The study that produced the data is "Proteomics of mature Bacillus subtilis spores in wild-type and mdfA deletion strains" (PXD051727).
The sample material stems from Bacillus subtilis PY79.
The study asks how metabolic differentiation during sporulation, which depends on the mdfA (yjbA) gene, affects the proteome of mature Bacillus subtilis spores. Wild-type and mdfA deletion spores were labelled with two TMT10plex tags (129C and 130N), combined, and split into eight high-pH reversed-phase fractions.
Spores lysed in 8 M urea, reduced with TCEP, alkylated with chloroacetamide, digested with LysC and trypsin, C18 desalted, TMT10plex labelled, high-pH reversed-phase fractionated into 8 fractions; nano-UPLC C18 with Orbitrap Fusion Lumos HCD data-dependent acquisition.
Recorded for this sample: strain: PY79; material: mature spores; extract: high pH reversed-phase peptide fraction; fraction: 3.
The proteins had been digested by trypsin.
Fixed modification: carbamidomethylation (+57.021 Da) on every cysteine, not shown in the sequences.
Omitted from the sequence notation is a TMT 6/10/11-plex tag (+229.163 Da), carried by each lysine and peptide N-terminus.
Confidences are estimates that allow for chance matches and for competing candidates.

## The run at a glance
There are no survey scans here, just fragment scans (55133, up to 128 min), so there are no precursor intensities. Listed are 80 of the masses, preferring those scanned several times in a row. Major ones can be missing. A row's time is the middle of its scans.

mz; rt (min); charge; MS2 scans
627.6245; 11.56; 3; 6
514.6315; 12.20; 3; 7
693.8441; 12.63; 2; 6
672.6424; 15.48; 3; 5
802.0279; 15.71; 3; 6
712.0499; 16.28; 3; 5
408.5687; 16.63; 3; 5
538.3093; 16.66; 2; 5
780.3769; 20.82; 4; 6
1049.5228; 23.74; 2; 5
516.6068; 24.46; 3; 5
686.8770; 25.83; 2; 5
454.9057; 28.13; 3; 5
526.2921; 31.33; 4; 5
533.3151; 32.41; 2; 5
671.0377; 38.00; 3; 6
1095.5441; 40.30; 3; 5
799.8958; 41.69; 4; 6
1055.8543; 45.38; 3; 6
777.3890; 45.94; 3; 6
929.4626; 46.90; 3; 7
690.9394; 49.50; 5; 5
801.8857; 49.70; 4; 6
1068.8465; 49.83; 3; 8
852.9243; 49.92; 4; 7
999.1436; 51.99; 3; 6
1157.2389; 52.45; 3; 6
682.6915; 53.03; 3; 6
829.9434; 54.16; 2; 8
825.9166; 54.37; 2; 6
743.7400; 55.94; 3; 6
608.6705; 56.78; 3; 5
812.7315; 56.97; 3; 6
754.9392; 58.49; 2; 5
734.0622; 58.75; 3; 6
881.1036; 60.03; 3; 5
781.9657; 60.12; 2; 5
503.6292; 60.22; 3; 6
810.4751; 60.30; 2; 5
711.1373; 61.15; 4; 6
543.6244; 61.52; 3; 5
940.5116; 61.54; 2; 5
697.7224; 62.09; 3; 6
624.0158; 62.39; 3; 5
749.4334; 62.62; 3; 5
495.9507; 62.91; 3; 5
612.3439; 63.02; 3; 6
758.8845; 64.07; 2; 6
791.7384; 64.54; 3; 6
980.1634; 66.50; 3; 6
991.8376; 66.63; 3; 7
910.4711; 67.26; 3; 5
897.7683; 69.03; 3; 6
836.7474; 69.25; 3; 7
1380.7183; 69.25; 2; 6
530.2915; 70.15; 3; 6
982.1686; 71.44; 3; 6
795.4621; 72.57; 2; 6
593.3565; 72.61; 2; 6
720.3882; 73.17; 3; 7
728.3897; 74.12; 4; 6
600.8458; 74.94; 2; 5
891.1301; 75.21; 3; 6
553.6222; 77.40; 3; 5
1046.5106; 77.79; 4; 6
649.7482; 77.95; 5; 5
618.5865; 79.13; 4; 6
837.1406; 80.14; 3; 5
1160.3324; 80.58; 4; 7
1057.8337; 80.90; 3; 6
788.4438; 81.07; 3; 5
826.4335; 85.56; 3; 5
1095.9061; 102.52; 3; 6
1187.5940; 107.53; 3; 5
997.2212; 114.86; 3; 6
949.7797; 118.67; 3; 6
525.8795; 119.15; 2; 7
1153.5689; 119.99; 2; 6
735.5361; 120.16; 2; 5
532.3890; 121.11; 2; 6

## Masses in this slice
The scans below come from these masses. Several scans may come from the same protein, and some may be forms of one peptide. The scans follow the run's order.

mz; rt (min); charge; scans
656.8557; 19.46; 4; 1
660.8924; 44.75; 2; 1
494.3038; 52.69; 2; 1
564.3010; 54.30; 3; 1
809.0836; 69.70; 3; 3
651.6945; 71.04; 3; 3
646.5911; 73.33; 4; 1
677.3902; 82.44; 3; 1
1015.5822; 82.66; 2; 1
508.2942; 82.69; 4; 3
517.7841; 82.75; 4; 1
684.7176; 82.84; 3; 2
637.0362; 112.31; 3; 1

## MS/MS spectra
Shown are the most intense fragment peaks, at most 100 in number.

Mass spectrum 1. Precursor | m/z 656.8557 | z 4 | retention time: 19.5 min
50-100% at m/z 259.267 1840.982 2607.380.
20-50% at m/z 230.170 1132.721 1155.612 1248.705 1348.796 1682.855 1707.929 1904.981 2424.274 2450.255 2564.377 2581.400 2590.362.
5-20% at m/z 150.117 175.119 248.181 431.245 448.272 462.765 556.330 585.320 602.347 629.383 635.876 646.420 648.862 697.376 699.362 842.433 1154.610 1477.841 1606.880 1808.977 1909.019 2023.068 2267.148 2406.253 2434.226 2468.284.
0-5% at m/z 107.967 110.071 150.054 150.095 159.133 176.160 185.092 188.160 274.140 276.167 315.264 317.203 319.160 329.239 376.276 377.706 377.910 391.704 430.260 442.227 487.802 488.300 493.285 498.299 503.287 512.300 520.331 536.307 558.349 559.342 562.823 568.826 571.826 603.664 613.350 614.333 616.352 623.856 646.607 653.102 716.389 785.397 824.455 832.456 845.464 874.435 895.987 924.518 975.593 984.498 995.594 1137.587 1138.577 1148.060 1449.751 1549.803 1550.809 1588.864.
Annotation: no assignments
Call: unknown

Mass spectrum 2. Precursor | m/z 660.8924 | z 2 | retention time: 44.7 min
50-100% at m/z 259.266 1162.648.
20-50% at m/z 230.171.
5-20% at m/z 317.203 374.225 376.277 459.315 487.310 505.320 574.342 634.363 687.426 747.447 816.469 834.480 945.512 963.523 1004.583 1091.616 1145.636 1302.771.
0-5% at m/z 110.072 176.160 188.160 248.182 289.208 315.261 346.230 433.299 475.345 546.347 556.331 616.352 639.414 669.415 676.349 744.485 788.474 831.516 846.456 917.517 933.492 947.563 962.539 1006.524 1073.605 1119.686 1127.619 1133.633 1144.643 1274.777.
Annotation: 376.277 = y1 +K, 505.320 = y2 +E, 634.363 = y3 +E, 747.447 = y4 +L, 834.480 = y5 +S, 947.563 = y6 +L, 1004.583 = y7 +G, 317.203 = b1 +S, 374.225 = b2 +G, 487.310 = b3 +L, 574.342 = b4 +S, 687.426 = b5 +L, 816.469 = b6 +E, 945.512 = b7 +E, 616.352 = y3-H2O, 556.331 = b4-H2O, 669.415 = b5-H2O, 289.208 = a1, 346.230 = a2, 459.315 = a3, 546.347 = a4, 788.474 = a6, 917.517 = a7, 230.171 = cleaved tag
Call: SGLSLEEK (99%)

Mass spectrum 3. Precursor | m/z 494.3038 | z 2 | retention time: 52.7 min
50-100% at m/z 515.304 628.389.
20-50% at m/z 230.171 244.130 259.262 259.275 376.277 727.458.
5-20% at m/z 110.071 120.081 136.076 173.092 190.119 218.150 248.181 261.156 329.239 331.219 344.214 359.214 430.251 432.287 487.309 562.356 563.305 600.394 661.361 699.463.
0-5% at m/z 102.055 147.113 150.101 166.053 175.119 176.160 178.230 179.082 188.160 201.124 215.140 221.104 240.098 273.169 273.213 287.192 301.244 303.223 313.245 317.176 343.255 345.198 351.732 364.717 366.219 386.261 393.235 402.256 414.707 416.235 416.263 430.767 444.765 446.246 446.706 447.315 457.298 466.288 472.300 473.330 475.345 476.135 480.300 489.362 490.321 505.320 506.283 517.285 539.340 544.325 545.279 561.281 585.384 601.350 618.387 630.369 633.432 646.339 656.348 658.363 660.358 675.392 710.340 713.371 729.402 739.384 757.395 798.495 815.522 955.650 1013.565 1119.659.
Annotation: no assignments
Call: none found

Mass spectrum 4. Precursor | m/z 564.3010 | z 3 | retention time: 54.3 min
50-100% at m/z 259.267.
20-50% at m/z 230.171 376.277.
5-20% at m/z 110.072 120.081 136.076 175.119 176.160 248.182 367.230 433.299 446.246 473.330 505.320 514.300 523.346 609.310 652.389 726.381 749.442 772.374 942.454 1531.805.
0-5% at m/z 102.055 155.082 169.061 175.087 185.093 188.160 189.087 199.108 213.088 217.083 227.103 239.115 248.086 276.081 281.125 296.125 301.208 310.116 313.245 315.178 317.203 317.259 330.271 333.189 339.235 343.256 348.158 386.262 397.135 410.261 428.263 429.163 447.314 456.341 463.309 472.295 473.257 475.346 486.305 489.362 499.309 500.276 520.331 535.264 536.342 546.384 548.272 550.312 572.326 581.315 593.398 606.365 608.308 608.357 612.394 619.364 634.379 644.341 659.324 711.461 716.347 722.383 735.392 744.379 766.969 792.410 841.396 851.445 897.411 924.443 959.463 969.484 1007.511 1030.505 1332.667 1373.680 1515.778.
Annotation: 376.277 = y1 +K, 523.346 = y2 +F, 652.389 = y3 +E, 749.442 = y4 +P, 367.230 = b1 +H, 514.300 = b2 +F, 726.381 = b4 +PD, 942.454 = b6 +TD, 634.379 = y3-H2O, 924.443 = b6-H2O, 339.235 = a1, 486.305 = a2, 429.163 = int. PDTD, 102.055 = E immonium, 110.072 = H immonium, 120.081 = F immonium, 230.171 = cleaved tag
Call: HFPDTDPEFK (99%)

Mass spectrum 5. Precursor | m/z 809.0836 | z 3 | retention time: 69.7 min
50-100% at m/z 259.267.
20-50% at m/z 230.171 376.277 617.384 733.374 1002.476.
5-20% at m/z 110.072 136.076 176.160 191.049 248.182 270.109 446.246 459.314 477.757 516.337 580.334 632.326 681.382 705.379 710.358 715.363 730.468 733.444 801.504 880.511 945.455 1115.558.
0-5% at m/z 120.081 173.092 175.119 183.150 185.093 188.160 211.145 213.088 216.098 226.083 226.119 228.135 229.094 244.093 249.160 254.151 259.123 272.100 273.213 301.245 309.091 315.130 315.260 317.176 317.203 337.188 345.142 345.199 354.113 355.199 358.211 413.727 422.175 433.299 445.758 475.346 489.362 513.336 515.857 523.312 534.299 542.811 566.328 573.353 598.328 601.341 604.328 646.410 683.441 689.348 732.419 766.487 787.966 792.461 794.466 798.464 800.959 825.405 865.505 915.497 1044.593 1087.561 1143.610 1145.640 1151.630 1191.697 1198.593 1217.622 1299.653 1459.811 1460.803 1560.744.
Annotation: 376.277 = y1 +K, 523.312 = y2 +M(+15.99), 580.334 = y3 +G, 681.382 = y4 +T, 794.466 = y5 +I, 865.505 = y6 +A, 317.203 = b1 +S, 446.246 = b2 +E, 632.326 = b3 +W, 733.374 = b4 +T, 945.455 = b6 +PD, 1002.476 = b7 +G, 1115.558 = b8 +I, 1560.744 = b12, 459.314 = y2-CH4SO, 516.337 = y3-CH4SO, 617.384 = y4-CH4SO, 730.468 = y5-CH4SO, 801.504 = y6-CH4SO, 1044.593 = y8-CH4SO, 1145.640 = y9-CH4SO, 715.363 = b4-H2O, 1198.593 = b9-H2O, 1299.653 = b10-H2O, 604.328 = a3, 705.379 = a4, 1087.561 = a8, 270.109 = int. PDG, 315.130 = int. NEA, 345.142 = int. TNE, 230.171 = cleaved tag
Call: SEWTPDGITTNEAITGM(+15.99)K (99%)

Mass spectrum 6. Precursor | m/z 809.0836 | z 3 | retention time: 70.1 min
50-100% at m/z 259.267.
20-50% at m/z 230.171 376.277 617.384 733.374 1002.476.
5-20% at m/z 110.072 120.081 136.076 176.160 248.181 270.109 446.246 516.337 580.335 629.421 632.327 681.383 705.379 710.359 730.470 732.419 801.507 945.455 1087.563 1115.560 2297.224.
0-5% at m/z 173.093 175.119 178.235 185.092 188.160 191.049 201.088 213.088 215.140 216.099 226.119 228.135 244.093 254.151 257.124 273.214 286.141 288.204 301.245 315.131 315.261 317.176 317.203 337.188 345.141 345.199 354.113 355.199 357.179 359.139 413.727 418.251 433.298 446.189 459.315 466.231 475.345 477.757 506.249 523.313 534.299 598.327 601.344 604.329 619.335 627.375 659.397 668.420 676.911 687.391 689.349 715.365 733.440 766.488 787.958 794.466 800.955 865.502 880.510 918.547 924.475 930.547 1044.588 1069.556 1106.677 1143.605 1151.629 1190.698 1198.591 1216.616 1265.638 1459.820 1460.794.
The same precursor as scan 5 and at about the same time. Recurring here: that scan's b7, b8, y1, y2, y3, y4, y5 and y6.
Annotation: 376.277 = y1 +K, 523.313 = y2 +M(+15.99), 580.335 = y3 +G, 681.383 = y4 +T, 794.466 = y5 +I, 865.502 = y6 +A, 317.203 = b1 +S, 446.246 = b2 +E, 632.327 = b3 +W, 733.374 = b4 +T, 945.455 = b6 +PD, 1002.476 = b7 +G, 1115.560 = b8 +I, 1216.616 = b9 +T, 459.315 = y2-CH4SO, 516.337 = y3-CH4SO, 617.384 = y4-CH4SO, 730.470 = y5-CH4SO, 801.507 = y6-CH4SO, 930.547 = y7-CH4SO, 1044.588 = y8-CH4SO, 715.365 = b4-H2O, 1198.591 = b9-H2O, 418.251 = a2, 604.329 = a3, 705.379 = a4, 1087.563 = a8, 270.109 = int. PDG, 286.141 = int. DGI, 315.131 = int. NEA, 345.141 = int. TNE, 446.189 = int. TTNE, 230.171 = cleaved tag
Call: SEWTPDGITTNEAITGM(+15.99)K (99%)

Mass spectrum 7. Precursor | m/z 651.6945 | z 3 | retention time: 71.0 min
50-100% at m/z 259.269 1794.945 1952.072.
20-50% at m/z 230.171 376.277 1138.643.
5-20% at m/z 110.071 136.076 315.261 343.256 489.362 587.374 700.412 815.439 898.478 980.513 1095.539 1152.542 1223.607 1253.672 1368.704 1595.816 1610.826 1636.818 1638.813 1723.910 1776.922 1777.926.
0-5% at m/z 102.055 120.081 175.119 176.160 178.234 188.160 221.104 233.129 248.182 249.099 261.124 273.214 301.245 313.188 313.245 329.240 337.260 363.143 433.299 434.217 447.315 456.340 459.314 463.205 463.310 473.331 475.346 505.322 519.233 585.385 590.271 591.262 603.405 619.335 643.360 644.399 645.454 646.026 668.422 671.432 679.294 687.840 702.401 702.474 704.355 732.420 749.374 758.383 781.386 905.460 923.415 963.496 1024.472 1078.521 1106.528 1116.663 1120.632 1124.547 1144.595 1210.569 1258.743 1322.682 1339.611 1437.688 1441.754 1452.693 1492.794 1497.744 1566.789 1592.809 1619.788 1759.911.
Annotation: no assignments
Call: no peptide assigned

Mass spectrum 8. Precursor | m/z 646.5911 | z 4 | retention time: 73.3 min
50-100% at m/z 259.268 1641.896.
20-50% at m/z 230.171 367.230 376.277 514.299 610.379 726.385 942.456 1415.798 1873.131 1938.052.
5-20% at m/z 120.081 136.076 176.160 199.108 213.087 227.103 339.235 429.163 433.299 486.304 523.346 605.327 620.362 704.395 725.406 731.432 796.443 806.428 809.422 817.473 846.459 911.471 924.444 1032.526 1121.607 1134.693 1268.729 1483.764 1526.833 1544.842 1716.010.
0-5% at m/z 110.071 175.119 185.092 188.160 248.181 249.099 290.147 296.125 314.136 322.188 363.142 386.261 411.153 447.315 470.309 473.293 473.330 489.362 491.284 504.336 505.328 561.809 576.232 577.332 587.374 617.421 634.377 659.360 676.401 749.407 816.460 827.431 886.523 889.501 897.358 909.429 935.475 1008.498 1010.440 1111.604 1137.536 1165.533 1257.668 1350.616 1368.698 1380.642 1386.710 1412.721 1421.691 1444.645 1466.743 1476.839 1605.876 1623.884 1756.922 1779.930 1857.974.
Against scan 4, the neutral mass is about 892.45 Da heavier. The peaks in common include scan 4's b1, b2, b4, b6, y1 and y2. Shifted by that mass: that scan's y3 to 1544.842 (y9 here), y4 to 1641.896 (y10 here).
Annotation: 376.277 = y1 +K, 523.346 = y2 +F, 610.379 = y3 +S, 725.406 = y4 +D, 796.443 = y5 +A, 911.471 = y6 +D, 1268.729 = y7 +K, 1415.798 = y8 +F, 1544.842 = y9 +E, 1641.896 = y10 +P, 1756.922 = y11 +D, 1857.974 = y12 +T, 367.230 = b1 +H, 514.299 = b2 +F, 726.385 = b4 +PD, 827.431 = b5 +T, 942.456 = b6 +D, 1526.833 = y9-H2O, 1623.884 = y10-H2O, 809.422 = b5-H2O, 924.444 = b6-H2O, 339.235 = a1, 486.304 = a2, 185.092 = int. PD-CO, 199.108 = int. PE-CO, 213.087 = int. PD, 227.103 = int. PE, 296.125 = int. PDT-H2O, 314.136 = int. PDT, 429.163 = int. PDTD, 473.293 = int. KD, 620.362 = int. FKD, 634.377 = int. EFK, 659.360 = int. KDAD, 731.432 = int. PEFK, 749.407 = int. EFKD, 846.459 = int. PEFKD, 110.071 = H immonium, 120.081 = F immonium, 230.171 = cleaved tag
Call: HFPDTDPEFKDADSFK (99%)

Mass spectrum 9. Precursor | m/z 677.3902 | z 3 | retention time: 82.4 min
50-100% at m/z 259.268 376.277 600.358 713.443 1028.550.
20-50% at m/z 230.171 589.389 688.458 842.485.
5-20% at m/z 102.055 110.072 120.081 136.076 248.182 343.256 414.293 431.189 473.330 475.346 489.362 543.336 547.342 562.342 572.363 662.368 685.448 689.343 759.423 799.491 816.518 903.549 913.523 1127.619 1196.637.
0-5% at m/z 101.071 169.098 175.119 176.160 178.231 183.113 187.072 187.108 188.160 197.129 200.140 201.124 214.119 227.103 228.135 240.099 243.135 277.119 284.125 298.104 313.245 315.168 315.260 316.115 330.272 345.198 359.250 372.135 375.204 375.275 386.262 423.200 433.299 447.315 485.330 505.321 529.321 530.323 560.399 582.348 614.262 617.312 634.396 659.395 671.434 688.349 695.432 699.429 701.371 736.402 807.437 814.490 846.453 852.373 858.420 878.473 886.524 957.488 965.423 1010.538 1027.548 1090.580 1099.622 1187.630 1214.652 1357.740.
Annotation: 376.277 = y1 +K, 475.346 = y2 +V, 589.389 = y3 +N, 688.458 = y4 +V, 816.518 = y5 +Q, 903.549 = y6 +S, 343.256 = b1 +I, 414.293 = b2 +A, 543.336 = b3 +E, 600.358 = b4 +G, 713.443 = b5 +L, 842.485 = b6 +E, 913.523 = b7 +A, 1028.550 = b8 +D, 1127.619 = b9 +V, 1214.652 = b10 +S, 359.250 = y1-NH3, 572.363 = y3-NH3, 671.434 = y4-NH3, 799.491 = y5-NH3, 886.524 = y6-NH3, 582.348 = b4-H2O, 695.432 = b5-H2O, 1010.538 = b8-H2O, 1196.637 = b10-H2O, 315.260 = a1, 685.448 = a5, 814.490 = a6, 1099.622 = a9, 169.098 = int. VS-H2O, 187.072 = int. EG, 187.108 = int. VS, 200.140 = int. QV-CO, 214.119 = int. VN, 228.135 = int. QV, 243.135 = int. LE, 298.104 = int. EAD-H2O, 315.168 = int. VSQ, 316.115 = int. EAD, 101.071 = Q immonium, 102.055 = E immonium, 230.171 = cleaved tag
Call: IAEGLEADVSQVNVK (99%)

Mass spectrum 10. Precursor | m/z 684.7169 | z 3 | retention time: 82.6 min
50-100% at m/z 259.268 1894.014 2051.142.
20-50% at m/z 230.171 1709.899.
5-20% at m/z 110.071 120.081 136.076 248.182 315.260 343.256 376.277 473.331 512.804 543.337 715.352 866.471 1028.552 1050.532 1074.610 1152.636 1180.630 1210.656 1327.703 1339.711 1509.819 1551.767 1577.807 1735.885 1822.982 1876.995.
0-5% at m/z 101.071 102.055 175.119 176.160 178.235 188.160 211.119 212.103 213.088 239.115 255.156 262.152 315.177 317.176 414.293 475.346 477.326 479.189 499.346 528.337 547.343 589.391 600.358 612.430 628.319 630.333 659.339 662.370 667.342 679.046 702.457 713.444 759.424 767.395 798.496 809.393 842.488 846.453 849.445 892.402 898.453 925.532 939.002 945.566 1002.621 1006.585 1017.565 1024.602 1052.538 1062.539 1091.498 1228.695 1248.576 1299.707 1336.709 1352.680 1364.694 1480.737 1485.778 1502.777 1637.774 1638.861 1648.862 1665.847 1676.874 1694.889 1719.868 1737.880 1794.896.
Annotation: no assignments
Call: no peptide assigned

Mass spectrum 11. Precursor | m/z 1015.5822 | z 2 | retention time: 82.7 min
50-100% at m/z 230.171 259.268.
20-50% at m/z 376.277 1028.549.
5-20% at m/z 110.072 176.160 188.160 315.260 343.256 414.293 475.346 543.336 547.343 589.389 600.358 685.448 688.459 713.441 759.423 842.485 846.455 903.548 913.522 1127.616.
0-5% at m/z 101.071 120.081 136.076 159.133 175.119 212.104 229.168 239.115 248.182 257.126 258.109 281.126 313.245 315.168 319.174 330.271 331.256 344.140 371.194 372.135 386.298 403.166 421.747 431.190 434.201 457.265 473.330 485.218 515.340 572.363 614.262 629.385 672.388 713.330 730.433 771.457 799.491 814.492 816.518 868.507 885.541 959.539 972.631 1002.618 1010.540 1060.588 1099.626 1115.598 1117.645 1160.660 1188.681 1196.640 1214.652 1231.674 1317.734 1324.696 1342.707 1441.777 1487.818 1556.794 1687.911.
Same neutral mass as scan 9, in a different charge state and at about the same time. The peaks in common include that scan's b9, b10, y1, y2, y3, y4, y5 and y6.
Annotation: 376.277 = y1 +K, 475.346 = y2 +V, 589.389 = y3 +N, 688.459 = y4 +V, 816.518 = y5 +Q, 903.548 = y6 +S, 1002.618 = y7 +V, 1117.645 = y8 +D, 1188.681 = y9 +A, 1317.734 = y10 +E, 1487.818 = y12 +GL, 1687.911 = y14 +AE, 343.256 = b1 +I, 414.293 = b2 +A, 543.336 = b3 +E, 600.358 = b4 +G, 713.441 = b5 +L, 842.485 = b6 +E, 913.522 = b7 +A, 1028.549 = b8 +D, 1127.616 = b9 +V, 1214.652 = b10 +S, 1342.707 = b11 +Q, 1441.777 = b12 +V, 572.363 = y3-NH3, 799.491 = y5-NH3, 885.541 = y6-H2O, 1099.626 = y8-H2O, 1010.540 = b8-H2O, 1196.640 = b10-H2O, 1324.696 = b11-H2O, 315.260 = a1, 386.298 = a2, 515.340 = a3, 685.448 = a5, 814.492 = a6, 258.109 = int. AEG, 315.168 = int. VSQ, 371.194 = int. AEGL, 101.071 = Q immonium, 230.171 = cleaved tag
Call: IAEGLEADVSQVNVK (99%)

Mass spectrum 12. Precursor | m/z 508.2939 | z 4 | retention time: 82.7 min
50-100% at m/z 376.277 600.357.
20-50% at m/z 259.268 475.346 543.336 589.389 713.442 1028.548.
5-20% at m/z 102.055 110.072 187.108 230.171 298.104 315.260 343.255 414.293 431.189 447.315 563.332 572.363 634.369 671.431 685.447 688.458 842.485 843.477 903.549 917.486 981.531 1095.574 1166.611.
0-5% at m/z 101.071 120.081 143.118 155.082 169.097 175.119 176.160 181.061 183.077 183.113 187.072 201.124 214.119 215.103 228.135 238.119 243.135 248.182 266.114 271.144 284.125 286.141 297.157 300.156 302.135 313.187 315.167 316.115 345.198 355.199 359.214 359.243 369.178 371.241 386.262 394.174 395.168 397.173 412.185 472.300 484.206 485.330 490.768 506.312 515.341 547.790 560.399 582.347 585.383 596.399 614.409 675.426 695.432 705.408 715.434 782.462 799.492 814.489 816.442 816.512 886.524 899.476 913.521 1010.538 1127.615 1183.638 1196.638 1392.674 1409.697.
Same neutral mass as scan 9, in a different charge state and at about the same time. The peaks in common include scan 9's b8, b9, y1, y2, y3, y4, y5 and y6.
Annotation: 376.277 = y1 +K, 475.346 = y2 +V, 589.389 = y3 +N, 688.458 = y4 +V, 816.512 = y5 +Q, 903.549 = y6 +S, 343.255 = b1 +I, 414.293 = b2 +A, 543.336 = b3 +E, 600.357 = b4 +G, 713.442 = b5 +L, 842.485 = b6 +E, 913.521 = b7 +A, 1028.548 = b8 +D, 1127.615 = b9 +V, 572.363 = y3-NH3, 671.431 = y4-NH3, 799.492 = y5-NH3, 886.524 = y6-NH3, 582.347 = b4-H2O, 695.432 = b5-H2O, 1010.538 = b8-H2O, 1196.638 = b10-H2O, 315.260 = a1, 515.341 = a3, 685.447 = a5, 814.489 = a6, 169.097 = int. VS-H2O, 187.072 = int. EG, 187.108 = int. VS, 214.119 = int. VN, 215.103 = int. DV, 228.135 = int. QV, 243.135 = int. LE, 284.125 = int. DVS-H2O, 286.141 = int. ADV, 297.157 = int. VSQ-H2O, 298.104 = int. EAD-H2O, 300.156 = int. EGL, 302.135 = int. DVS, 313.187 = int. VNV, 315.167 = int. VSQ, 316.115 = int. EAD, 101.071 = Q immonium, 102.055 = E immonium, 230.171 = cleaved tag
Call: IAEGLEADVSQVNVK (99%)

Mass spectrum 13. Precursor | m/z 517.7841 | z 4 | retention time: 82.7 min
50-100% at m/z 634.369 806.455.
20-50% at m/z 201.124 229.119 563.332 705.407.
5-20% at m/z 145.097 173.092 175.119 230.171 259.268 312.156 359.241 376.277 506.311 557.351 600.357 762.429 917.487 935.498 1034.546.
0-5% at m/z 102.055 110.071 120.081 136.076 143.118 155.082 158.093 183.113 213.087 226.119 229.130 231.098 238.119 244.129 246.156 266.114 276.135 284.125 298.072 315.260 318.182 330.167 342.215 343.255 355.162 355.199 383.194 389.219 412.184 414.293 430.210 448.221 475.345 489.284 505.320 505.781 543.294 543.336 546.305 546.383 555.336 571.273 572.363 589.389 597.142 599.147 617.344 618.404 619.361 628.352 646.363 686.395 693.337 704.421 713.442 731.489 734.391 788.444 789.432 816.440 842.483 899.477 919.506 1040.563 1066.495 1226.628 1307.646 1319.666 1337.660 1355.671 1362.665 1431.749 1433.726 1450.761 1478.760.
Annotation: 376.277 = y1 +K, 475.345 = y2 +V, 589.389 = y3 +N, 1226.628 = y9, 1355.671 = y10 +E, 343.255 = b1 +I, 414.293 = b2 +A, 543.336 = b3 +E, 600.357 = b4 +G, 713.442 = b5 +L, 842.483 = b6 +E, 572.363 = y3-NH3, 1337.660 = y10-H2O, 1450.761 = y11-H2O, 1362.665 = b11-H2O, 315.260 = a1, 102.055 = E immonium, 230.171 = cleaved tag
Call: IAEGLEADVSQVNVK with a potassium ion in place of a proton (+37.956 Da); the site is not settled (40%)

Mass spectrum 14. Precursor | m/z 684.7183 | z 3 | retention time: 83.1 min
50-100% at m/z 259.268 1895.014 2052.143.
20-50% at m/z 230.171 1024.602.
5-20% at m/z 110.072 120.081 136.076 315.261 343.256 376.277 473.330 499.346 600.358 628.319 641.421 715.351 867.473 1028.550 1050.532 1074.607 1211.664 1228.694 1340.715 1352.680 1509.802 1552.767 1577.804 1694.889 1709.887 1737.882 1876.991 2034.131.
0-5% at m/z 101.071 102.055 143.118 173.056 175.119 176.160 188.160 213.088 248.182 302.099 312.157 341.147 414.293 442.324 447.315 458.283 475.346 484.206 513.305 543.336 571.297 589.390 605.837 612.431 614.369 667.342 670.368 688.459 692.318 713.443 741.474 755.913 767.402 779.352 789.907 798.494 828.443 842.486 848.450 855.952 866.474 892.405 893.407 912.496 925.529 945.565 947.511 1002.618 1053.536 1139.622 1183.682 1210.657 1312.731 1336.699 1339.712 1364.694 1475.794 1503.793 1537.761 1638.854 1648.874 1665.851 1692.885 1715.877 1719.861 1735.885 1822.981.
Compared with scan 11, the neutral mass is about 21.98 Da heavier. The peaks in common include scan 11's b4, b5, b6, y1, y2, y3, y4 and y7. Moved by the same mass: that scan's b8 to 1050.532, b11 to 1364.694, y8 to 1139.622, y9 to 1210.657, y10 to 1339.712.
Annotation: 376.277 = y1 +K, 475.346 = y2 +V, 589.390 = y3 +N, 688.459 = y4 +V, 1002.618 = y7 +VSQ, 1139.622 = y8 +D(+21.98), 1210.657 = y9 +A, 605.837 = y9++, 1339.712 = y10 +E, 1509.802 = y12 +GL, 1638.854 = y13 +E, 1709.887 = y14 +A, 343.256 = b1 +I, 414.293 = b2 +A, 543.336 = b3 +E, 600.358 = b4 +G, 713.443 = b5 +L, 842.486 = b6 +E, 1050.532 = b8 +AD(+21.98), 1364.694 = b11 +VSQ, 1577.804 = b13 +VN, 315.261 = a1, 1336.699 = a11, 2052.143 = precursor, 101.071 = Q immonium, 102.055 = E immonium, 230.171 = cleaved tag
Call: IAEGLEADVSQVNVK and a sodium ion in place of a proton (+21.982 Da), position not fixed by the fragments (90%)

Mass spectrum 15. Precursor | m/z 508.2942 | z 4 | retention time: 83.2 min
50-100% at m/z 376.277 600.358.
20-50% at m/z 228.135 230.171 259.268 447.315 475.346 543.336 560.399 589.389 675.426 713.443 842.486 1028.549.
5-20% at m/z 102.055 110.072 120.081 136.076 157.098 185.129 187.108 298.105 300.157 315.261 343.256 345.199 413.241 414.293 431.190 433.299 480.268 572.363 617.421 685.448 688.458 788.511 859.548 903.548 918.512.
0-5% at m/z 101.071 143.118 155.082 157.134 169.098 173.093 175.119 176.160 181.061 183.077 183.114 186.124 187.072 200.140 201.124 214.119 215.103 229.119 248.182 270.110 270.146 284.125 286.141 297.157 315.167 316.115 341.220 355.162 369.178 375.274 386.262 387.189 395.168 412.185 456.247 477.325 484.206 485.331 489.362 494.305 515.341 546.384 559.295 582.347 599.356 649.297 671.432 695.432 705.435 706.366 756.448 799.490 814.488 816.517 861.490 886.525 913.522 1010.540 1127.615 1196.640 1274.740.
The same neutral mass as scan 9, at another charge. Shared peaks include that scan's b8, b9, y1, y2, y3, y4, y5 and y6.
Annotation: 376.277 = y1 +K, 475.346 = y2 +V, 589.389 = y3 +N, 688.458 = y4 +V, 816.517 = y5 +Q, 903.548 = y6 +S, 343.256 = b1 +I, 414.293 = b2 +A, 543.336 = b3 +E, 600.358 = b4 +G, 713.443 = b5 +L, 842.486 = b6 +E, 913.522 = b7 +A, 1028.549 = b8 +D, 1127.615 = b9 +V, 572.363 = y3-NH3, 671.432 = y4-NH3, 799.490 = y5-NH3, 886.525 = y6-NH3, 582.347 = b4-H2O, 695.432 = b5-H2O, 1010.540 = b8-H2O, 1196.640 = b10-H2O, 315.261 = a1, 515.341 = a3, 685.448 = a5, 814.488 = a6, 169.098 = int. VS-H2O, 186.124 = int. VN-CO, 187.072 = int. EG, 187.108 = int. VS, 200.140 = int. QV-CO, 214.119 = int. VN, 215.103 = int. DV, 228.135 = int. QV, 286.141 = int. ADV, 297.157 = int. VSQ-H2O, 298.105 = int. EAD-H2O, 300.157 = int. EGL, 315.167 = int. VSQ, 316.115 = int. EAD, 101.071 = Q immonium, 102.055 = E immonium, 230.171 = cleaved tag
Call: IAEGLEADVSQVNVK (99%)

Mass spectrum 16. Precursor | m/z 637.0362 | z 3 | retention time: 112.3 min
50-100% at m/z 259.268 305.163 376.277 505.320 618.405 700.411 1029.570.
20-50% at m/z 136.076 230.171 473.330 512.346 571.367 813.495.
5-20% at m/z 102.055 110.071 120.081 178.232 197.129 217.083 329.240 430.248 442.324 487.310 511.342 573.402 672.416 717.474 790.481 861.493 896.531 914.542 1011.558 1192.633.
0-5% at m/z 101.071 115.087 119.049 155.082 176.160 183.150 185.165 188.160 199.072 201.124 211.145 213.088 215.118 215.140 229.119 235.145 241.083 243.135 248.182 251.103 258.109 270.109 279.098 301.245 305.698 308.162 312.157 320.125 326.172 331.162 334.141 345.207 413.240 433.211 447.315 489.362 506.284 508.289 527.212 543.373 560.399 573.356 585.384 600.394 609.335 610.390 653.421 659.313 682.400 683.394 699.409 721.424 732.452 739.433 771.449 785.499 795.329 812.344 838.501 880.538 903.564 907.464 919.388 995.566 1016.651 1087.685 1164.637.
Annotation: 376.277 = y1 +K, 505.320 = y2 +E, 618.405 = y3 +L, 717.474 = y4 +V, 880.538 = y5 +Y, 995.566 = y6 +D, 329.240 = b1 +V, 442.324 = b2 +I, 571.367 = b3 +E, 700.411 = b4 +E, 813.495 = b5 +I, 914.542 = b6 +T, 1029.570 = b7 +D, 1192.633 = b8 +Y, 487.310 = y2-H2O, 600.394 = y3-H2O, 682.400 = b4-H2O, 896.531 = b6-H2O, 1011.558 = b7-H2O, 301.245 = a1, 543.373 = a3, 672.416 = a4, 785.499 = a5, 1164.637 = a8, 197.129 = int. IT-H2O, 199.072 = int. TD-H2O, 215.140 = int. IT, 217.083 = int. TD, 243.135 = int. IE, 251.103 = int. DY-CO, 279.098 = int. DY, 102.055 = E immonium, 136.076 = Y immonium, 230.171 = cleaved tag
Call: VIEEITDYVLEK (99%)

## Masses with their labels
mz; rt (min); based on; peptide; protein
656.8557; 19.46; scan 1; unlabelled; -
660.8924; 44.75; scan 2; SGLSLEEK; mhqE
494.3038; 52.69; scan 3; unlabelled; -
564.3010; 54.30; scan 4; HFPDTDPEFK; ispF
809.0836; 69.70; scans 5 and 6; SEWTPDGITTNEAITGM(+15.99)K; mhqE
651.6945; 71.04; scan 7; unlabelled; -
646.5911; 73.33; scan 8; HFPDTDPEFKDADSFK; ispF
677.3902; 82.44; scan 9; IAEGLEADVSQVNVK; ispF
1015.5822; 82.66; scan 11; IAEGLEADVSQVNVK; ispF
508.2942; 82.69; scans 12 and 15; IAEGLEADVSQVNVK; ispF
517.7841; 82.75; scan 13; IAEGLEADVSQVNVK with a potassium ion in place of a proton (+37.956 Da); the site is not settled (only a guess); ispF, if the peptide is right
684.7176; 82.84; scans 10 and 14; IAEGLEADVSQVNVK and a sodium ion in place of a proton (+21.982 Da), position not fixed by the fragments; ispF
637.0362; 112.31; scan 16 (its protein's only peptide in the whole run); VIEEITDYVLEK; mmgE (rests on one peptide)

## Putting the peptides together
- Scans 2, 5 and 6: 2 peptides of Putative ring-cleaving dioxygenase MhqE (mhqE, O34543). These scans cover residues 99-106 and 135-152 of its 303 residues.
- Scans 4, 8, 9, 11, 12, 14 and 15: 3 peptides of 2-C-methyl-D-erythritol 2,4-cyclodiphosphate synthase (ispF, Q06756). These scans cover residues 61-76 and 117-131 of its 158 residues. Scan 13 may belong here too.